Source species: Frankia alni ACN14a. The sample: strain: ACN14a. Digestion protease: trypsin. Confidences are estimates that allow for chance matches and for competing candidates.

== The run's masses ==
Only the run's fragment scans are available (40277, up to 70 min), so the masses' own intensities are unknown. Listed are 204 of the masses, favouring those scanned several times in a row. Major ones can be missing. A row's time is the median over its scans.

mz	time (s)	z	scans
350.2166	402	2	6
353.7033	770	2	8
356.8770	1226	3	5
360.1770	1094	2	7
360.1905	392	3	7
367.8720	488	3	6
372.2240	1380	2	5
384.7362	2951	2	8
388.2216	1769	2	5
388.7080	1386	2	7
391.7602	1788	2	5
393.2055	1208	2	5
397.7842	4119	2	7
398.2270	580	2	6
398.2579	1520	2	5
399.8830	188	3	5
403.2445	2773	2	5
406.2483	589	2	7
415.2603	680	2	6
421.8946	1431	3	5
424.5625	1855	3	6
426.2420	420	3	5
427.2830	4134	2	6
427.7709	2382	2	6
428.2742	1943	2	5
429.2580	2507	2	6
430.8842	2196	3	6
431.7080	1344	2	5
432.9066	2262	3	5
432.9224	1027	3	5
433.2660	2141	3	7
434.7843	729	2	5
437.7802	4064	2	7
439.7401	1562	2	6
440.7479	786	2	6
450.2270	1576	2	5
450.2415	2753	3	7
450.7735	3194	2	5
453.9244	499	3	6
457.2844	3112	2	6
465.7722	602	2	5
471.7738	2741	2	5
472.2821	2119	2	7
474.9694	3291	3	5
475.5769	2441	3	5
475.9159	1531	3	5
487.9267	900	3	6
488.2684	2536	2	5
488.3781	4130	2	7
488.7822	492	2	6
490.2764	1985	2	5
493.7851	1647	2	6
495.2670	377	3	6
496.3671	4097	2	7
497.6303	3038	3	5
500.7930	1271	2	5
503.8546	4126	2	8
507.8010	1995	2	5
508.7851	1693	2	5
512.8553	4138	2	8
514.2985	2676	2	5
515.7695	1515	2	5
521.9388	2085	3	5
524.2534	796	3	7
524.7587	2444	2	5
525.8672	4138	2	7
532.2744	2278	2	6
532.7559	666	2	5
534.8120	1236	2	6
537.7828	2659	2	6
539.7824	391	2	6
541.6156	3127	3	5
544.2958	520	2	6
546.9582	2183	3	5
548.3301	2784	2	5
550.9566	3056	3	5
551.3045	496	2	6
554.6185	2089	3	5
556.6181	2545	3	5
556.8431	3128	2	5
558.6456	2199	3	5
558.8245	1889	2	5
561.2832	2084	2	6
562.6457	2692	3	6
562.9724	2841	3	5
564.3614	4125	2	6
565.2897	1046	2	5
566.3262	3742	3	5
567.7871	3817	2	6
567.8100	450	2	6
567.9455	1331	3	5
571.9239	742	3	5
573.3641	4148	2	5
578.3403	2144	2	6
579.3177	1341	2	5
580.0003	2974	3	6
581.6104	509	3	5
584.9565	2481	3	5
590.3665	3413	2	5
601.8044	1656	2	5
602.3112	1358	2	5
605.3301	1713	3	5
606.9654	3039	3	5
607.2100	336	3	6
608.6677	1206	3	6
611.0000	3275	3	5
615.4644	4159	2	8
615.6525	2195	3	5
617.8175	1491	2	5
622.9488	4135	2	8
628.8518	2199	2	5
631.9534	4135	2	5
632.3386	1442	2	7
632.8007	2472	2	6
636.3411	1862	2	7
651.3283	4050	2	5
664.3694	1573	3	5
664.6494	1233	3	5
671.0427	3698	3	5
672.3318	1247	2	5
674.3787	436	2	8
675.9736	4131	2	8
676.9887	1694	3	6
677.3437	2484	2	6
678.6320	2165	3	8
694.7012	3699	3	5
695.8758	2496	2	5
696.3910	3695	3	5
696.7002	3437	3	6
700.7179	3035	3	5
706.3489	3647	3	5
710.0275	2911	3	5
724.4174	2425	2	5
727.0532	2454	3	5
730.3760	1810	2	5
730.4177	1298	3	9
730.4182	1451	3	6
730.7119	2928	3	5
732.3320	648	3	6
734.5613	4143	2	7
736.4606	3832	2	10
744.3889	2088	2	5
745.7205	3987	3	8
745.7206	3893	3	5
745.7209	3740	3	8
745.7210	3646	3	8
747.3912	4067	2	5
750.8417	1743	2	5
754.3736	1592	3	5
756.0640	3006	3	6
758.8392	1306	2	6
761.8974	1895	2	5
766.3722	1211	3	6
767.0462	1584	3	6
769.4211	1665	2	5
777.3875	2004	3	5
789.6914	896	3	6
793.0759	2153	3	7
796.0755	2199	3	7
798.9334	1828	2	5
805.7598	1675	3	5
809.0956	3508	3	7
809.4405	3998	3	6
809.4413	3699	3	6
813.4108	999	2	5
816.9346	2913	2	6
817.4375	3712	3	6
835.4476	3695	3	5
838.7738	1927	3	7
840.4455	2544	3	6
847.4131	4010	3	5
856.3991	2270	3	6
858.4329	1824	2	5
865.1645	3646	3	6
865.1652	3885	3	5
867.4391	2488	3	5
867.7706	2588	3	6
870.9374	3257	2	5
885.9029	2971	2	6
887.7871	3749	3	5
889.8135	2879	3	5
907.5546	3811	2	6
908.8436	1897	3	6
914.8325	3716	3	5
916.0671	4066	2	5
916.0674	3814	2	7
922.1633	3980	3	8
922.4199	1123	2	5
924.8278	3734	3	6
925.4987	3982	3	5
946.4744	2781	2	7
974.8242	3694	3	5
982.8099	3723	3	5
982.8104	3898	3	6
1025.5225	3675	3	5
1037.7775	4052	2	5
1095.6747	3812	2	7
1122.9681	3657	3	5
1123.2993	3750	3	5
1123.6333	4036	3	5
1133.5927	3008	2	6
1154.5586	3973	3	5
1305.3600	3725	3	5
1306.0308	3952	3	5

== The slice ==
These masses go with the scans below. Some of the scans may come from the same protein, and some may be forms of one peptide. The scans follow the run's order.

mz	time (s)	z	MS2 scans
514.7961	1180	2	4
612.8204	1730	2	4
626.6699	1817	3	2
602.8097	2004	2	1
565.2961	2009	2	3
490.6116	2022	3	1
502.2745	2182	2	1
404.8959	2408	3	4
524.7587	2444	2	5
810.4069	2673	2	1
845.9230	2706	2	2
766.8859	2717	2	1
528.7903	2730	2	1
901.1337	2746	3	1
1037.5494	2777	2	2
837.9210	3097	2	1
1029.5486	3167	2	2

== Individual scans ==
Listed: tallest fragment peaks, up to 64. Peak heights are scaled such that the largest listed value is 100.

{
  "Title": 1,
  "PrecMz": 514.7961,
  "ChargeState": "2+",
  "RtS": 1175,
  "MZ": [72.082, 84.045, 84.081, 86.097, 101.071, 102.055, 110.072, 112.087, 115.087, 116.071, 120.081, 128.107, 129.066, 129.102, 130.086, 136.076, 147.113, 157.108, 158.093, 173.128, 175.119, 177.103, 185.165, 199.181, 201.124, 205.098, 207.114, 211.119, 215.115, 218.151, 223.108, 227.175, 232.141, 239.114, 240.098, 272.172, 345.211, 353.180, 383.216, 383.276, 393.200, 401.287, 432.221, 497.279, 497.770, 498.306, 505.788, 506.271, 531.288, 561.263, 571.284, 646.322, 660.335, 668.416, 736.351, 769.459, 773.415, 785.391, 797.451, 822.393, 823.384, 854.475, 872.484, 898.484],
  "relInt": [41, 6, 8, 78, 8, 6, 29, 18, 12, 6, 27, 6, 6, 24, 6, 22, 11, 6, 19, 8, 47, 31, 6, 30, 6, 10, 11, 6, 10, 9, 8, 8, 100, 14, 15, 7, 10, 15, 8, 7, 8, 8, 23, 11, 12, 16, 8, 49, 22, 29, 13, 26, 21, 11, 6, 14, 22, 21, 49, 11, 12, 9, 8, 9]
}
Peak assignments: 175.119 y1 | 232.141 y2 | 432.221 y4 | 531.288 y5 | 646.322 y6 | 227.175 b2 | 383.276 b3 | 498.306 b4 | 668.416 b6 | 797.451 b7 | 854.475 b8 | 157.108 y1-H2O | 158.093 y1-NH3 | 215.115 y2-NH3 | 785.391 y7-NH3 | 393.200 y7-NH3 2+ | 898.484 y8-NH3 | 199.181 a2 | 769.459 a7 | 505.788 precursor-H2O 2+ | 72.082 immonium V | 84.045 immonium E-H2O | 86.097 immonium L/I | 102.055 immonium E | 112.087 immonium R-NH3
Top candidate: LLRDVAEGR (prob. 99%)

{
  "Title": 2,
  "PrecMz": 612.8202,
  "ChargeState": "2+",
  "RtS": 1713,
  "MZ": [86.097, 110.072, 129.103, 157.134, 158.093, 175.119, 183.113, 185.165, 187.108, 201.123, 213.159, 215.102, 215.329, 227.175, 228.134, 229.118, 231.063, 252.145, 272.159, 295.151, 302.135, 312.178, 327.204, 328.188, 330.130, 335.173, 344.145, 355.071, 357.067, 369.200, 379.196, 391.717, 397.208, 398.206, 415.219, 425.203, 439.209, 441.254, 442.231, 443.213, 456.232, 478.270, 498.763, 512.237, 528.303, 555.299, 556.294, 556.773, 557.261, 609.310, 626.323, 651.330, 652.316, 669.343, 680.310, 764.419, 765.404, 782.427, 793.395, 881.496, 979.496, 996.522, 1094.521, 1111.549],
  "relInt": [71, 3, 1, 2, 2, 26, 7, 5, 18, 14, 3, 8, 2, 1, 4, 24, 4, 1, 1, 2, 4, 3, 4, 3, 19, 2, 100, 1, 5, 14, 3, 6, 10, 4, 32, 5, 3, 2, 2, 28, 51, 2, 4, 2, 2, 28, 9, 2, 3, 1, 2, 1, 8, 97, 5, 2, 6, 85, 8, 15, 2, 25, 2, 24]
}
Peak assignments: 175.119 y1 | 312.178 y2 | 369.200 y3 | 456.232 y4 | 555.299 y5 | 669.343 y6 | 335.173 y6 2+ | 782.427 y7 | 391.717 y7 2+ | 881.496 y8 | 441.254 y8 2+ | 996.522 y9 | 498.763 y9 2+ | 1111.549 y10 | 229.118 b2 | 344.145 b3 | 443.213 b4 | 556.294 b5 | 158.093 y1-NH3 | 295.151 y2-NH3 | 439.209 y4-NH3 | 651.330 y6-H2O | 652.316 y6-NH3 | 764.419 y7-H2O | 765.404 y7-NH3 | 979.496 y9-NH3 | 1094.521 y10-NH3 | 425.203 b4-H2O | 201.123 a2 | 415.219 a4 | 528.303 a5 | 185.165 int VI-CO | 187.108 int VS | 213.159 int VI | 215.102 int DV | 228.134 int IN | 231.063 int DD | 327.204 int VIN | 328.188 int DVI | 330.130 int DDV | 442.231 int DVIN | 86.097 immonium L/I | 110.072 immonium H
Top candidate: IDDVINVSGHR (prob. 99%)

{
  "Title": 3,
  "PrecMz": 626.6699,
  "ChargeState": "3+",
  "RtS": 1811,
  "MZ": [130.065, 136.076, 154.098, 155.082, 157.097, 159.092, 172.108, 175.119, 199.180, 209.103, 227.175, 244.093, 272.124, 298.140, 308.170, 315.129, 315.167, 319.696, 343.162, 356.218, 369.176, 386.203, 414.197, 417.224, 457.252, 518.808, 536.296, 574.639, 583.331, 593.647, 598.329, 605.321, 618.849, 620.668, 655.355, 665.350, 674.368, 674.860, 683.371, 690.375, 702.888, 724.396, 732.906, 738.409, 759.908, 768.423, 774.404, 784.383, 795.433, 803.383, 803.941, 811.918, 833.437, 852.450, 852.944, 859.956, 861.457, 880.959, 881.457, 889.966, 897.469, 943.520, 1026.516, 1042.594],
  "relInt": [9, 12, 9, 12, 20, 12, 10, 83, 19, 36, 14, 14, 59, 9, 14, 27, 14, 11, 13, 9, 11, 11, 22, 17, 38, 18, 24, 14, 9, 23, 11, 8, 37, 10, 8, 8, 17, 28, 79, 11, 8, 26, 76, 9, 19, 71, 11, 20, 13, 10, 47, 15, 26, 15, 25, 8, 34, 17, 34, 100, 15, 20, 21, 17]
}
Peak assignments: 175.119 y1 | 319.696 y5 2+ | 518.808 y8 2+ | 583.331 y9 2+ | 618.849 y10 2+ | 683.371 y11 2+ | 732.906 y12 2+ | 768.423 y13 2+ | 803.941 y14 2+ | 536.296 y14 3+ | 861.457 y15 2+ | 574.639 y15 3+ | 889.966 y16 2+ | 593.647 y16 3+ | 157.097 b2 | 272.124 b3 | 343.162 b4 | 414.197 b5 | 852.450 b16 2+ | 674.368 y11-H2O 2+ | 674.860 y11-NH3 2+ | 724.396 y12-NH3 2+ | 759.908 y13-NH3 2+ | 795.433 y14-NH3 2+ | 852.944 y15-NH3 2+ | 880.959 y16-H2O 2+ | 881.457 y16-NH3 2+ | 315.167 a4 | 386.203 a5 | 620.668 precursor-H2O 3+ | 244.093 int GDA | 308.170 int HVA | 315.129 int GDAA
Top candidate: VGDAAVEAELREHVARR (prob. 99%)
Likely co-fragmented peptide: ILEIGYDSSKK [z=2] - 227.175 b2 | 356.218 b3 | 784.383 y7 | 897.469 y8 | 1026.516 y9

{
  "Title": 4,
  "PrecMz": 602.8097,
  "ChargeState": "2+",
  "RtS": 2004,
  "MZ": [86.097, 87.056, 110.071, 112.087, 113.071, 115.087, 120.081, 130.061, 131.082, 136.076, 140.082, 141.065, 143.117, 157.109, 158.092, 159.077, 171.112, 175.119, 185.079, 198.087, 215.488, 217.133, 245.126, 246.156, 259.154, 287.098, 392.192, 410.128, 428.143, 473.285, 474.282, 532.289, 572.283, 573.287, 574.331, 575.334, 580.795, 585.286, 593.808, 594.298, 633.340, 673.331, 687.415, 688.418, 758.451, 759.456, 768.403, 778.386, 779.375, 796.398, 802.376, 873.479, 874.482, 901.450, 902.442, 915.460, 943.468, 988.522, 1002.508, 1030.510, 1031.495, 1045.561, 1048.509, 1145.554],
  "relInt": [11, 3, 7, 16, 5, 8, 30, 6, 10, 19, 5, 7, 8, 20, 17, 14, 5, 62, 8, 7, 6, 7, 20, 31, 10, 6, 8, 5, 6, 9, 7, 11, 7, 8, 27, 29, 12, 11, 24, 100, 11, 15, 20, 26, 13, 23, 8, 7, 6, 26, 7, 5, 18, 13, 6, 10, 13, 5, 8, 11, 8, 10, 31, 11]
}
Peak assignments: 175.119 y1 | 572.283 y4 | 673.331 y5 | 802.376 y6 | 901.450 y7 | 1048.509 y8 | 532.289 b4 | 633.340 b5 | 796.398 b6 | 943.468 b7 | 1030.510 b8 | 157.109 y1-H2O | 158.092 y1-NH3 | 245.126 y2-NH3 | 392.192 y3-NH3 | 1031.495 y8-NH3 | 778.386 b6-H2O | 779.375 b6-NH3 | 768.403 a6 | 1002.508 a8 | 593.808 precursor-H2O 2+ | 594.298 precursor-NH3 2+ | 112.087 immonium R-NH3 | 120.081 immonium F | 136.076 immonium Y
Top candidate: RFVETYFSR (prob. 99%)

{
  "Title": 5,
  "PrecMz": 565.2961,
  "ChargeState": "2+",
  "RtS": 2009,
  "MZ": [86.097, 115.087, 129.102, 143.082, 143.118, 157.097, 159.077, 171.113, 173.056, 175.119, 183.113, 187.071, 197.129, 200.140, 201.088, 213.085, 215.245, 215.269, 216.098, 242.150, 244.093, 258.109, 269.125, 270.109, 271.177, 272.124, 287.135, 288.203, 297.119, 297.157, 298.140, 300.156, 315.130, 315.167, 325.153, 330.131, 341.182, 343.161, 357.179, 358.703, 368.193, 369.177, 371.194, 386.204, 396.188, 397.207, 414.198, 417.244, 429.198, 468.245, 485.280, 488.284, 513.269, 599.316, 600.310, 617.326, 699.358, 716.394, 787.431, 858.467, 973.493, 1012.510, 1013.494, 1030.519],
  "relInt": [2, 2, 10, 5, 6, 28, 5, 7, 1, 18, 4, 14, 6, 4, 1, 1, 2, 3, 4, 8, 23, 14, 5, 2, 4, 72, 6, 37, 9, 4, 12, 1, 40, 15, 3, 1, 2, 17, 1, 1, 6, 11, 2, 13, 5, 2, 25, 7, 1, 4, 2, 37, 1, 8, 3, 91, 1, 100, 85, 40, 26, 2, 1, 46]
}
Compared with scan 3, the neutral mass is about 748.41 Da lighter. Recurring here: scan 3's b2, b3, b4, b5 and y1. Shifted by that mass, divided by the ion's charge: that scan's y12 2+ to 358.703 (y6 2+ here).
Peak assignments: 175.119 y1 | 288.203 y2 | 417.244 y3 | 488.284 y4 | 617.326 y5 | 716.394 y6 | 358.703 y6 2+ | 787.431 y7 | 858.467 y8 | 973.493 y9 | 1030.519 y10 | 157.097 b2 | 272.124 b3 | 343.161 b4 | 414.198 b5 | 513.269 b6 | 271.177 y2-NH3 | 599.316 y5-H2O | 1012.510 y10-H2O | 1013.494 y10-NH3 | 325.153 b4-H2O | 396.188 b5-H2O | 129.102 a2 | 315.167 a4 | 386.204 a5 | 115.087 int AA-CO | 143.082 int AA | 143.118 int AV-CO | 159.077 int DA-CO | 171.113 int AV | 173.056 int GD | 187.071 int DA | 201.088 int EA | 242.150 int AAV | 244.093 int GDA | 258.109 int DAA | 300.156 int AVE | 315.130 int GDAA | 330.131 int EAE | 357.179 int DAAV | 371.194 int AAVE | 429.198 int VEAE | 86.097 immonium L/I
Top candidate: VGDAAVEAELR (prob. 99%)

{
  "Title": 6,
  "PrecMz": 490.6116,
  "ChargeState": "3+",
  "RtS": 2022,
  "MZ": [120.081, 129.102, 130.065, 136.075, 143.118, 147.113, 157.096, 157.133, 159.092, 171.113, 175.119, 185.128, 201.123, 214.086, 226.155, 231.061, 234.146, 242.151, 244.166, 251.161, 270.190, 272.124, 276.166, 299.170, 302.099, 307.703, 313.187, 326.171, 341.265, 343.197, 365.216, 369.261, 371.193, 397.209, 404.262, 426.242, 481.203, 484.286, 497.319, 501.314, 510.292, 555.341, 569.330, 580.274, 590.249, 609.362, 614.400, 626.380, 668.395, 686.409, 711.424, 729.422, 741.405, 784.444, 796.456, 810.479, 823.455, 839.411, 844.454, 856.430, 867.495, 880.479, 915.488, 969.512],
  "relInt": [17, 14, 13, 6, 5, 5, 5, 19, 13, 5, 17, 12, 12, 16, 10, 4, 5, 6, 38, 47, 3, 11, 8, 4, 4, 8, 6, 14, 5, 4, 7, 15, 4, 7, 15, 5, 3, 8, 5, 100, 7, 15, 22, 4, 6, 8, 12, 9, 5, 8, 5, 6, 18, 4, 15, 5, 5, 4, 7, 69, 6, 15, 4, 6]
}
Peak assignments: 175.119 y1 | 276.166 y2 | 404.262 y3 | 501.314 y4 | 251.161 y4 2+ | 614.400 y5 | 307.703 y5 2+ | 729.422 y6 | 365.216 y6 2+ | 844.454 y7 | 915.488 y8 | 270.190 b2 | 369.261 b3 | 555.341 b4 | 626.380 b5 | 741.405 b6 | 856.430 b7 | 969.512 b8 | 484.286 y4-NH3 | 839.411 b7-NH3 | 341.265 a3 | 226.155 int PK | 231.061 int DD | 302.099 int ADD | 326.171 int DLP | 159.092 immonium W
Top candidate: RIVWADDLPKTR (prob. 99%)
Likely co-fragmented peptide: VGDVVLYSK [z=2] - 147.113 y1 | 157.096 b2 | 234.146 y2 | 272.124 b3 | 371.193 b4 | 397.209 y3 | 510.292 y4 | 609.362 y5 | 823.455 y7 | 880.479 y8

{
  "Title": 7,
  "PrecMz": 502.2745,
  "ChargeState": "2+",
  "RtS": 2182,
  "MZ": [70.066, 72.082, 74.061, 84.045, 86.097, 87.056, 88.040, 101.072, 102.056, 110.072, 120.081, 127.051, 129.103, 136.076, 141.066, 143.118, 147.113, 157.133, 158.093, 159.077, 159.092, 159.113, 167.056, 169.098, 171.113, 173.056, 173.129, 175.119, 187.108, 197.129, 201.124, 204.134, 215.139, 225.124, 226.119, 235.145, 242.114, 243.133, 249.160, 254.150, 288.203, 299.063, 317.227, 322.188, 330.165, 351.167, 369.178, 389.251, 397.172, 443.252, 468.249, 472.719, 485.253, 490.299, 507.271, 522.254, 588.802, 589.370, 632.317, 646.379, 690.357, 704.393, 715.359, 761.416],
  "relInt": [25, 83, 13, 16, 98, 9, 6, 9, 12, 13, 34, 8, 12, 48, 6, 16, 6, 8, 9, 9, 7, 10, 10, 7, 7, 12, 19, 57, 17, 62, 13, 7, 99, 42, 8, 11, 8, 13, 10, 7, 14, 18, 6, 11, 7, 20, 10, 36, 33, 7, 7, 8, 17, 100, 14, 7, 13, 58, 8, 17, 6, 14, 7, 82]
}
Peak assignments: 175.119 y1 | 288.203 y2 | 389.251 y3 | 490.299 y4 | 589.370 y5 | 704.393 y6 | 761.416 y7 | 243.133 b2 | 158.093 y1-NH3 | 225.124 b2-H2O | 397.172 b4-H2O | 102.056 a1 | 215.139 a2 | 143.118 int LG-CO | 171.113 int LG | 173.056 int GD | 173.129 int VT-CO | 201.124 int VT | 72.082 immonium V | 74.061 immonium T | 84.045 immonium E-H2O | 86.097 immonium L/I | 88.040 immonium D
Top candidate: ELGDVTTLR (prob. 99%)

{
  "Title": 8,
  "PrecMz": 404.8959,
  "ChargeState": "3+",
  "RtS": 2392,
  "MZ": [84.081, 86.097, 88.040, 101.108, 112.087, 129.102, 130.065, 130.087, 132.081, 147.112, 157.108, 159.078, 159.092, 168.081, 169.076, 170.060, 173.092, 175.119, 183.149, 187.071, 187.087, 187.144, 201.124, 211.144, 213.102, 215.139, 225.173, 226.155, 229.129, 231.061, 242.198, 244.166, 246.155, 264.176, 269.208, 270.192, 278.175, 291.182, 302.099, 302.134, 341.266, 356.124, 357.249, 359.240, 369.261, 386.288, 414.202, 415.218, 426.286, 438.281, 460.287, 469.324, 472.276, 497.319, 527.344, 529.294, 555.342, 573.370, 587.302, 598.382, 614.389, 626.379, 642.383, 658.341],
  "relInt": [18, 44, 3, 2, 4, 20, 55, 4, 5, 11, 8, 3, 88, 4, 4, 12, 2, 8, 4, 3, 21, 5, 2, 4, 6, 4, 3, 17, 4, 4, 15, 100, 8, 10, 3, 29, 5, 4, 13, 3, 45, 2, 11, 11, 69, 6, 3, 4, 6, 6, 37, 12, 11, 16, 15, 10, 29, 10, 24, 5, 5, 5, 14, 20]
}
Compared with scan 6, this peptide measures about 257.15 Da lighter. The peaks in common include that scan's b2, b3, b4 and b5. Shifted by that mass: scan 6's y3 to 147.112 (y1 here), y4 to 244.166 (y2 here), y5 to 357.249 (y3 here), y6 to 472.276 (y4 here), y7 to 587.302 (y5 here).
Peak assignments: 147.112 y1 | 244.166 y2 | 357.249 y3 | 472.276 y4 | 587.302 y5 | 658.341 y6 | 270.192 b2 | 369.261 b3 | 555.342 b4 | 278.175 b4 2+ | 626.379 b5 | 129.102 y1-H2O | 130.087 y1-NH3 | 226.155 y2-H2O | 414.202 y7-NH3 2+ | 242.198 a2 | 341.266 a3 | 527.344 a4 | 598.382 a5 | 159.078 int AD-CO | 183.149 int LP-CO | 187.071 int AD | 211.144 int LP | 231.061 int DD | 302.099 int ADD | 84.081 immonium K-NH3 | 86.097 immonium L/I | 88.040 immonium D | 101.108 immonium K | 112.087 immonium R-NH3 | 159.092 immonium W
Top candidate: RIVWADDLPK (prob. 99%)
Likely co-fragmented peptide: KVTAELLTLAR [z=3] - 175.119 y1 | 246.155 y2 | 359.240 y3 | 460.287 y4 | 529.294 b5 | 573.370 y5 | 642.383 b6

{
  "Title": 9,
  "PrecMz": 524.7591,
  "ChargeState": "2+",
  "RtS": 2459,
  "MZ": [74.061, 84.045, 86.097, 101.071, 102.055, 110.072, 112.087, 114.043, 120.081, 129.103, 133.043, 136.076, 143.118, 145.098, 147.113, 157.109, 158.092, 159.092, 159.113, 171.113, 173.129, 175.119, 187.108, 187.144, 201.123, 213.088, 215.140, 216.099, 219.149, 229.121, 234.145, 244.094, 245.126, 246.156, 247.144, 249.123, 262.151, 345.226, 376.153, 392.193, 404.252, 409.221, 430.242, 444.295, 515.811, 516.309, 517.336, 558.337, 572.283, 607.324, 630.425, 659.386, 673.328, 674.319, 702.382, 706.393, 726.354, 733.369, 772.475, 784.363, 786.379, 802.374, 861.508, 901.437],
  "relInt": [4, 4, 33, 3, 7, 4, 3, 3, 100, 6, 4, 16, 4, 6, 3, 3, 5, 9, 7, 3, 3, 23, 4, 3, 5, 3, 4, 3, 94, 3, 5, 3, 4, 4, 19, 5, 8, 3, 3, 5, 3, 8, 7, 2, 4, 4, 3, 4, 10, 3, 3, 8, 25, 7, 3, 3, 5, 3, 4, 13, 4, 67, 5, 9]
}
Against scan 4, this peptide measures about 156.10 Da lighter. The peaks in common include scan 4's y1, y4, y5, y6 and y7.
Peak assignments: 175.119 y1 | 262.151 y2 | 409.221 y3 | 572.283 y4 | 673.328 y5 | 802.374 y6 | 901.437 y7 | 247.144 b2 | 157.109 y1-H2O | 158.092 y1-NH3 | 245.126 y2-NH3 | 392.193 y3-NH3 | 784.363 y6-H2O | 219.149 a2 | 74.061 immonium T | 84.045 immonium E-H2O | 102.055 immonium E | 112.087 immonium R-NH3 | 120.081 immonium F | 136.076 immonium Y
Top candidate: FVETYFSR (prob. 99%)

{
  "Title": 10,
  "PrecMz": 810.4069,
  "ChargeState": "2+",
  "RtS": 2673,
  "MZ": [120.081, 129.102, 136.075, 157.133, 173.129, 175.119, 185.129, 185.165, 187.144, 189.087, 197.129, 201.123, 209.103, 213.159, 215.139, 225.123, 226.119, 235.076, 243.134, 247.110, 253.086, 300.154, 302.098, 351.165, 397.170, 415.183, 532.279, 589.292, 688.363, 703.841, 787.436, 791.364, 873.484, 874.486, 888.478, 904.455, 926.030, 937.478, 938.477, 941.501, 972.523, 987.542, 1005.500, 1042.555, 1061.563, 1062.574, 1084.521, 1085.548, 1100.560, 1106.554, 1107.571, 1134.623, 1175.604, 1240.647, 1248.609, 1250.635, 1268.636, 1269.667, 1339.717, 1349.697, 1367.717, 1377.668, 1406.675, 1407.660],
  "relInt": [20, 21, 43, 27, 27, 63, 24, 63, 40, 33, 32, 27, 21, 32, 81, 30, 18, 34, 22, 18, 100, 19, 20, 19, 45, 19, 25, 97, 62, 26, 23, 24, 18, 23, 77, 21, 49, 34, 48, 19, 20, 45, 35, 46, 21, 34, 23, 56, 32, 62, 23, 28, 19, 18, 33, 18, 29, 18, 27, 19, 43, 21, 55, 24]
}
Compared with scan 7, the neutral mass is about 616.26 Da heavier. Shared peaks include scan 7's b2. Moved by the same mass: scan 7's y2 to 904.455 (y8 here), y3 to 1005.500 (y9 here), y4 to 1106.554 (y10 here), y7 to 1377.668 (y13 here).
Peak assignments: 253.086 y2 | 791.364 y7 | 904.455 y8 | 1005.500 y9 | 1106.554 y10 | 1377.668 y13 | 243.134 b2 | 300.154 b3 | 415.183 b4 | 1100.560 b10 | 1268.636 b12 | 1367.717 b13 | 189.087 y2-CH4SO | 235.076 y2-H2O | 941.501 y9-CH4SO | 1042.555 y10-CH4SO | 225.123 b2-H2O | 397.170 b4-H2O | 1250.635 b12-H2O | 1349.697 b13-H2O | 215.139 a2 | 1240.647 a12 | 1339.717 a13
Top candidate: ELGDVTTLRDPAVM[Oxidation]S (prob. 90%)

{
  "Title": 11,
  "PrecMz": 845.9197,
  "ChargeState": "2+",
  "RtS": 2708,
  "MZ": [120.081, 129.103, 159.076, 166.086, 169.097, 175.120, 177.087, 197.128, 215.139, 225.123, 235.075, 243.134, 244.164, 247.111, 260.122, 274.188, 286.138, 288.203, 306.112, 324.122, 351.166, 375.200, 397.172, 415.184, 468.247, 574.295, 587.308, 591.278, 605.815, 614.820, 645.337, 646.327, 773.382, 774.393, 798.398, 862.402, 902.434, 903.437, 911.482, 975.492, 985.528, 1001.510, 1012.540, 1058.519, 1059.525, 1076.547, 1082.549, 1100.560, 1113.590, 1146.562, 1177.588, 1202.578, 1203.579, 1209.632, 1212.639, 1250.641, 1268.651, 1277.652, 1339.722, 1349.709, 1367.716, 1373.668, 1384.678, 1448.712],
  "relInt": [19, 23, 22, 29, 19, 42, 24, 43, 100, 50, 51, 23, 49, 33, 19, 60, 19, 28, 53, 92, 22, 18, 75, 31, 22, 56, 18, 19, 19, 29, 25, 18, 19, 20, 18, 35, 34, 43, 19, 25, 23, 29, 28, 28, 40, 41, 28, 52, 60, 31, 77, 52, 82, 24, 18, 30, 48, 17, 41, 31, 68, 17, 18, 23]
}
Relative to scan 10, the neutral mass is about 71.03 Da heavier. The peaks in common include that scan's b2, b4, b10, b12 and b13. Shifted by that mass: that scan's y7 to 862.402 (y8 here), y8 to 975.492 (y9 here), y9 to 1076.547 (y10 here), y10 to 1177.588 (y11 here), y13 to 1448.712 (y14 here).
Peak assignments: 177.087 y2 | 324.122 y3 | 591.278 y6 | 862.402 y8 | 975.492 y9 | 1076.547 y10 | 1177.588 y11 | 1448.712 y14 | 243.134 b2 | 415.184 b4 | 985.528 b9 | 1100.560 b10 | 1268.651 b12 | 1367.716 b13 | 159.076 y2-H2O | 260.122 y3-CH4SO | 306.112 y3-H2O | 1012.540 y10-CH4SO | 1058.519 y10-H2O | 1059.525 y10-NH3 | 1113.590 y11-CH4SO | 1373.668 y13-H2O | 225.123 b2-H2O | 397.172 b4-H2O | 1082.549 b10-H2O | 1250.641 b12-H2O | 1349.709 b13-H2O | 215.139 a2 | 1339.722 a13 | 169.097 int PA | 235.075 int M[Oxidation]S | 247.111 int VM[Oxidation] | 286.138 int LGD
Top candidate: ELGDVTTLRDPAVM[Oxidation]SA (prob. 99%)

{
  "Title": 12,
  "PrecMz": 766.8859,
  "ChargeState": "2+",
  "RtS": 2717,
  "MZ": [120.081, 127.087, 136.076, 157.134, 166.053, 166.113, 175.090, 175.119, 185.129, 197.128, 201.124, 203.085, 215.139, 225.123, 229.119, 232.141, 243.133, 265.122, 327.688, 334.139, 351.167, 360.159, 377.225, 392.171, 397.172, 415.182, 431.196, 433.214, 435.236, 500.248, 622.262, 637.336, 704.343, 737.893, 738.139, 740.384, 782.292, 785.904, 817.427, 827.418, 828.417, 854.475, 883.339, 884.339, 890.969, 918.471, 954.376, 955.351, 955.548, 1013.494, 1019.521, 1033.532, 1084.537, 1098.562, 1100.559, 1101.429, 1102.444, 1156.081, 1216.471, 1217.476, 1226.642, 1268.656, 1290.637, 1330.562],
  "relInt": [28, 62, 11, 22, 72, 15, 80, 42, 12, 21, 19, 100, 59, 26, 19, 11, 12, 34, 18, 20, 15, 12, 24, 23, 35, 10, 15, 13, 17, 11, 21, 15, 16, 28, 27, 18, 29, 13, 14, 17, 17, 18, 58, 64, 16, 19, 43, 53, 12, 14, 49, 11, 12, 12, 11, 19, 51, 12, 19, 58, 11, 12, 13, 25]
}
Relative to scan 10, the neutral mass is about 87.04 Da lighter. The peaks in common include scan 10's b2, b4, b10 and b12. Moved by the same mass: scan 10's y8 to 817.427 (y7 here), y9 to 918.471 (y8 here), y10 to 1019.521 (y9 here), y13 to 1290.637 (y12 here).
Peak assignments: 166.053 y1 | 265.122 y2 | 433.214 y4 | 704.343 y6 | 817.427 y7 | 918.471 y8 | 1019.521 y9 | 1290.637 y12 | 243.133 b2 | 415.182 b4 | 1100.559 b10 | 1268.656 b12 | 201.124 y2-CH4SO | 854.475 y8-CH4SO | 1226.642 y12-CH4SO | 225.123 b2-H2O | 397.172 b4-H2O | 215.139 a2
Top candidate: ELGDVTTLRDPAVM[Oxidation] (prob. 99%)

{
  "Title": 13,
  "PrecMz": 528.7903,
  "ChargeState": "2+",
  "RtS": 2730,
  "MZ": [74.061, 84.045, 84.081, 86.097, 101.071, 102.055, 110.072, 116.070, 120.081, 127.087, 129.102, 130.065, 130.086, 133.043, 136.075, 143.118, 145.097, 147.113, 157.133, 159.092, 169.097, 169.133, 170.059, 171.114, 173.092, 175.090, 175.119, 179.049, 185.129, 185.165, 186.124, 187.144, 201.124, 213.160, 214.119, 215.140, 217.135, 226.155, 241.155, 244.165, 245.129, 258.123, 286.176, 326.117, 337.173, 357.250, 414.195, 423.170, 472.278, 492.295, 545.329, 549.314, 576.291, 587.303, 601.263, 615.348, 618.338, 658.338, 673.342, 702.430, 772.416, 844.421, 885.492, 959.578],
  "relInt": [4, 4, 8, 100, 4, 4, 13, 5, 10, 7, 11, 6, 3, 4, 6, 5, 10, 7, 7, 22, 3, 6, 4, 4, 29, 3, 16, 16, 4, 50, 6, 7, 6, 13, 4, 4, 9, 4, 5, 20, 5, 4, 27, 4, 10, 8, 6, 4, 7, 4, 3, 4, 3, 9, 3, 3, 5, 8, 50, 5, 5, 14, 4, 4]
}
Compared with scan 8, this peptide measures about 156.10 Da lighter. Recurring here: that scan's y1, y2, y3, y4, y5 and y6. Moved by the same mass: scan 8's b3 to 213.160 (b2 here).
Peak assignments: 147.113 y1 | 244.165 y2 | 357.250 y3 | 472.278 y4 | 587.303 y5 | 658.338 y6 | 844.421 y7 | 213.160 b2 | 129.102 y1-H2O | 130.086 y1-NH3 | 226.155 y2-H2O | 185.165 a2 | 258.123 int WA | 84.081 immonium K-NH3 | 86.097 immonium L/I | 159.092 immonium W
Top candidate: IVWADDLPK (prob. 99%)

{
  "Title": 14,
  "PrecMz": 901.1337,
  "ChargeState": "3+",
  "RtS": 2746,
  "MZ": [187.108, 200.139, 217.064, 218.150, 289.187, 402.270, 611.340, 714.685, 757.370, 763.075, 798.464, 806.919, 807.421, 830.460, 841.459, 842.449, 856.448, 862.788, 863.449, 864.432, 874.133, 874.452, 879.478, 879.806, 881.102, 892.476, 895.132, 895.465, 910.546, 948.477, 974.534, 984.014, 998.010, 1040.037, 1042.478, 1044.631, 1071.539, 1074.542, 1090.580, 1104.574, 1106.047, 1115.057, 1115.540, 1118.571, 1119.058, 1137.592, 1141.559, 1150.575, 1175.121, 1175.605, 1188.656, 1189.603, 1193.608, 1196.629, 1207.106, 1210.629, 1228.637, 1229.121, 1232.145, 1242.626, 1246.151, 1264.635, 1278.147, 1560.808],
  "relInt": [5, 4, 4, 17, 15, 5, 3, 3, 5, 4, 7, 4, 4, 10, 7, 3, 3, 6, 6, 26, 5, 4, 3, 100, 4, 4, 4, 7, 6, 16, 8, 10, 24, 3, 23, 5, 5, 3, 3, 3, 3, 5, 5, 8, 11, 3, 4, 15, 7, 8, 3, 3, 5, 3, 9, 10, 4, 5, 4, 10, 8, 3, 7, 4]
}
Peak assignments: 218.150 y2 | 289.187 y3 | 402.270 y4 | 974.534 y10 | 830.460 y16 2+ | 862.788 y25 3+ | 1042.478 b10 | 1141.559 b11 | 806.919 b15 2+ | 864.432 b16 2+ | 948.477 b18 2+ | 998.010 b19 2+ | 1071.539 b20 2+ | 1207.106 b23 2+ | 1242.626 b24 2+ | 1278.147 b25 2+ | 200.139 y2-H2O | 1228.637 y12-NH3 | 798.464 y16-CH4SO 2+ | 1106.047 b21-H2O 2+ | 187.108 a2 | 879.806 precursor-CH4SO 3+ | 895.132 precursor-H2O 3+ | 895.465 precursor-NH3 3+ | 807.421 b15 2+ 13C
Top candidate: DVAEGRELGDVTTLRDPAVM[Oxidation]SALAAK (prob. 90%)

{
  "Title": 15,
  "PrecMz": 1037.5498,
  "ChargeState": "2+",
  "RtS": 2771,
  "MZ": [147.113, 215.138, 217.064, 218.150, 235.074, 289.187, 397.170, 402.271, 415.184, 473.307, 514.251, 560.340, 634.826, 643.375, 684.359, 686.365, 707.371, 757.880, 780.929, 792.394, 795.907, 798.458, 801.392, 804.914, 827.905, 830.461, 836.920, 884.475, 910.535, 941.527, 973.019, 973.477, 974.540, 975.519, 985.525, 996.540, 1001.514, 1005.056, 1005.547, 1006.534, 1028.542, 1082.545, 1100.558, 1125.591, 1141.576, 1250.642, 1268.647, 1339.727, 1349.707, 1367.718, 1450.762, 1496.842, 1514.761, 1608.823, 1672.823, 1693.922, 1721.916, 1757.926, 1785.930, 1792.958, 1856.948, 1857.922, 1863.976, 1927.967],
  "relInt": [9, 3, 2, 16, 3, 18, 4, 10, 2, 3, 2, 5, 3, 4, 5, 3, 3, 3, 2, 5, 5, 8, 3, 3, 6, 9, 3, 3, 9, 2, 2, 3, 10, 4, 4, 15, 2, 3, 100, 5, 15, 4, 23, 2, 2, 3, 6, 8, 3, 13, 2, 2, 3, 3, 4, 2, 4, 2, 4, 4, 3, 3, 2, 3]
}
Compared with scan 11, this peptide measures about 383.26 Da heavier. Recurring here: that scan's b4, b9, b10, b12 and b13. Moved by the same mass: that scan's y2 to 560.340 (y6 here), y3 to 707.371 (y7 here), y6 to 974.540 (y10 here).
Peak assignments: 147.113 y1 | 218.150 y2 | 289.187 y3 | 402.271 y4 | 473.307 y5 | 560.340 y6 | 707.371 y7 | 974.540 y10 | 780.929 y15 2+ | 830.461 y16 2+ | 973.019 y19 2+ | 415.184 b4 | 514.251 b5 | 985.525 b9 | 1100.558 b10 | 1268.647 b12 | 634.826 b12 2+ | 1367.718 b13 | 684.359 b13 2+ | 1514.761 b14 | 757.880 b14 2+ | 801.392 b15 2+ | 1672.823 b16 | 836.920 b16 2+ | 1785.930 b17 | 1856.948 b18 | 1927.967 b19 | 643.375 y7-CH4SO | 910.535 y10-CH4SO | 1496.842 y15-CH4SO | 798.458 y16-CH4SO 2+ | 1757.926 y17-NH3 | 397.170 b4-H2O | 1082.545 b10-H2O | 1250.642 b12-H2O | 1349.707 b13-H2O | 1450.762 b14-CH4SO | 792.394 b15-H2O 2+ | 1608.823 b16-CH4SO | 827.905 b16-H2O 2+ | 1721.916 b17-CH4SO | 1863.976 b19-CH4SO | 215.138 a2 | 1339.727 a13 | 1005.547 precursor-CH4SO 2+ | 1028.542 precursor-H2O 2+ | 217.064 int M[Oxidation]S-H2O | 235.074 int M[Oxidation]S
Top candidate: ELGDVTTLRDPAVM[Oxidation]SALAAK (prob. 99%)

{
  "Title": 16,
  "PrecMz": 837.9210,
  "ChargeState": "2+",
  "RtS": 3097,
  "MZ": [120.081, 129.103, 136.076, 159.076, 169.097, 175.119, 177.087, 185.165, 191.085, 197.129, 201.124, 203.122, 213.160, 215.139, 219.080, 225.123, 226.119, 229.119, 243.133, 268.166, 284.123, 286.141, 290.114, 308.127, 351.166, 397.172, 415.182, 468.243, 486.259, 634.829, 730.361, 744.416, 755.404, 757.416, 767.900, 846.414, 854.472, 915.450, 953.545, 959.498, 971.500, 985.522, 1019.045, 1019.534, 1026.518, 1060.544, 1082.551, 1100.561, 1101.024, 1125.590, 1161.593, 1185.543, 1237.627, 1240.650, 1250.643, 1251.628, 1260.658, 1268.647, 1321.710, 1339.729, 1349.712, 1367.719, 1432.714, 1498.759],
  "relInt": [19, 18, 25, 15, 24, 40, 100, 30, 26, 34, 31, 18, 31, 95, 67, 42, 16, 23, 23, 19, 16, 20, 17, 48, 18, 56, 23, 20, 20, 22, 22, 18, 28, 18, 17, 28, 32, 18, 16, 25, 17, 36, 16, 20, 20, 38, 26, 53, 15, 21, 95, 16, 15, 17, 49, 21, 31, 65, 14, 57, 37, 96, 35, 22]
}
Against scan 11, the neutral mass is about 16.00 Da lighter. Recurring here: that scan's b2, b4, b9, b10, b12, b13 and y2. Shifted by that mass: scan 11's y3 to 308.127, y8 to 846.414, y9 to 959.498, y10 to 1060.544, y11 to 1161.593.
Peak assignments: 177.087 y2 | 308.127 y3 | 846.414 y8 | 959.498 y9 | 1060.544 y10 | 1161.593 y11 | 1260.658 y12 | 1432.714 y14 | 243.133 b2 | 415.182 b4 | 985.522 b9 | 1100.561 b10 | 1268.647 b12 | 634.829 b12 2+ | 1367.719 b13 | 1498.759 b14 | 159.076 y2-H2O | 290.114 y3-H2O | 225.123 b2-H2O | 397.172 b4-H2O | 1082.551 b10-H2O | 1250.643 b12-H2O | 1251.628 b12-NH3 | 1349.712 b13-H2O | 215.139 a2 | 1240.650 a12 | 1339.729 a13 | 169.097 int PA | 191.085 int MS-CO | 201.124 int VT | 219.080 int MS | 268.166 int PAV | 284.123 int DPA | 286.141 int LGD
Top candidate: ELGDVTTLRDPAVMSA (prob. 99%)

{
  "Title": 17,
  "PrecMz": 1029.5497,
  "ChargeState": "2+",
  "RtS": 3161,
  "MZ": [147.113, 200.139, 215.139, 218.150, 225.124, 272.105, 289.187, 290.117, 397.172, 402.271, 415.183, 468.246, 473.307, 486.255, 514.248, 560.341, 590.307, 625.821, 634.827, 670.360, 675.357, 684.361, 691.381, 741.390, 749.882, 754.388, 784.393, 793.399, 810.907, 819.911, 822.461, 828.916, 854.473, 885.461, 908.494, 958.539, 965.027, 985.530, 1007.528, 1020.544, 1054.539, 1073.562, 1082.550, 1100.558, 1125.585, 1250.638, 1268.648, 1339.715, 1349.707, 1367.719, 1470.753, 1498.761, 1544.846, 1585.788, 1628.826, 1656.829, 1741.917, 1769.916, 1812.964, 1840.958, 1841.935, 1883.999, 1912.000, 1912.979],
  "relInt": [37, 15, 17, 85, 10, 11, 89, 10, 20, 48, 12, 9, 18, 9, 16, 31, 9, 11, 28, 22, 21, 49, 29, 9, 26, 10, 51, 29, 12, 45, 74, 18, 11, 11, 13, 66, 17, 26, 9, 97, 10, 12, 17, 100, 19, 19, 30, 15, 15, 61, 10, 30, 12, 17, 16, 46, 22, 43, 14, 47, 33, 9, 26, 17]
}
Relative to scan 15, the neutral mass is about 16.00 Da lighter. Shared peaks include that scan's b13, b13 2+, y1, y2, y3, y4, y5 and y6. Moved by the same mass, divided by the ion's charge: that scan's b14 to 1498.761, b14 2+ to 749.882, b15 2+ to 793.399, b16 to 1656.829, b16 2+ to 828.916.
Peak assignments: 147.113 y1 | 218.150 y2 | 289.187 y3 | 402.271 y4 | 473.307 y5 | 560.341 y6 | 691.381 y7 | 958.539 y10 | 1073.562 y11 | 1544.846 y15 | 822.461 y16 2+ | 965.027 y19 2+ | 415.183 b4 | 514.248 b5 | 985.530 b9 | 1100.558 b10 | 1268.648 b12 | 634.827 b12 2+ | 1367.719 b13 | 684.361 b13 2+ | 1498.761 b14 | 749.882 b14 2+ | 1585.788 b15 | 793.399 b15 2+ | 1656.829 b16 | 828.916 b16 2+ | 1769.916 b17 | 885.461 b17 2+ | 1840.958 b18 | 1912.000 b19 | 200.139 y2-H2O | 1741.917 y17-NH3 | 225.124 b2-H2O | 397.172 b4-H2O | 1082.550 b10-H2O | 590.307 b11-H2O 2+ | 1250.638 b12-H2O | 625.821 b12-H2O 2+ | 1349.707 b13-H2O | 675.357 b13-H2O 2+ | 784.393 b15-H2O 2+ | 819.911 b16-H2O 2+ | 215.139 a2 | 486.255 a5 | 1339.715 a13 | 1470.753 a14 | 1628.826 a16 | 1812.964 a18 | 1883.999 a19 | 1020.544 precursor-H2O 2+ | 272.105 int MSA-H2O | 290.117 int MSA
Top candidate: ELGDVTTLRDPAVMSALAAK (prob. 99%)

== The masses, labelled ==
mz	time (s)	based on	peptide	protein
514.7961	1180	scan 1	LLRDVAEGR	acs
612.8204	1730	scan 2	IDDVINVSGHR	acs
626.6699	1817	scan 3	VGDAAVEAELREHVARR	acs
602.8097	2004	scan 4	RFVETYFSR	acs
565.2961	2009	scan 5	VGDAAVEAELR	acs
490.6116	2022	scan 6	RIVWADDLPKTR	acs
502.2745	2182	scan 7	ELGDVTTLR	acs
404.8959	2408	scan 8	RIVWADDLPK	acs
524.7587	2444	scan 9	FVETYFSR	acs
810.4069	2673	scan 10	ELGDVTTLRDPAVM[Oxidation]S	acs
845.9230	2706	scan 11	ELGDVTTLRDPAVM[Oxidation]SA	acs
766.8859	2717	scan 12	ELGDVTTLRDPAVM[Oxidation]	acs
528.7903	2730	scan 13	IVWADDLPK	acs
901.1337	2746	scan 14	DVAEGRELGDVTTLRDPAVM[Oxidation]SALAAK	acs
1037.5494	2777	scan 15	ELGDVTTLRDPAVM[Oxidation]SALAAK	acs
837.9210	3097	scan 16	ELGDVTTLRDPAVMSA	acs
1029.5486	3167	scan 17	ELGDVTTLRDPAVMSALAAK	acs

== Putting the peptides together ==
- Scans 1, 2, 3, 4, 5, 6, 7, 8, 9, 10, 11, 12, 13, 14, 15, 16 and 17: 15 peptides of Acetate--CoA ligase (acs, Q0RDF8). These scans cover residues 524-532, 558-568, 612-628, 637-648 and 656-684 of its 692 residues.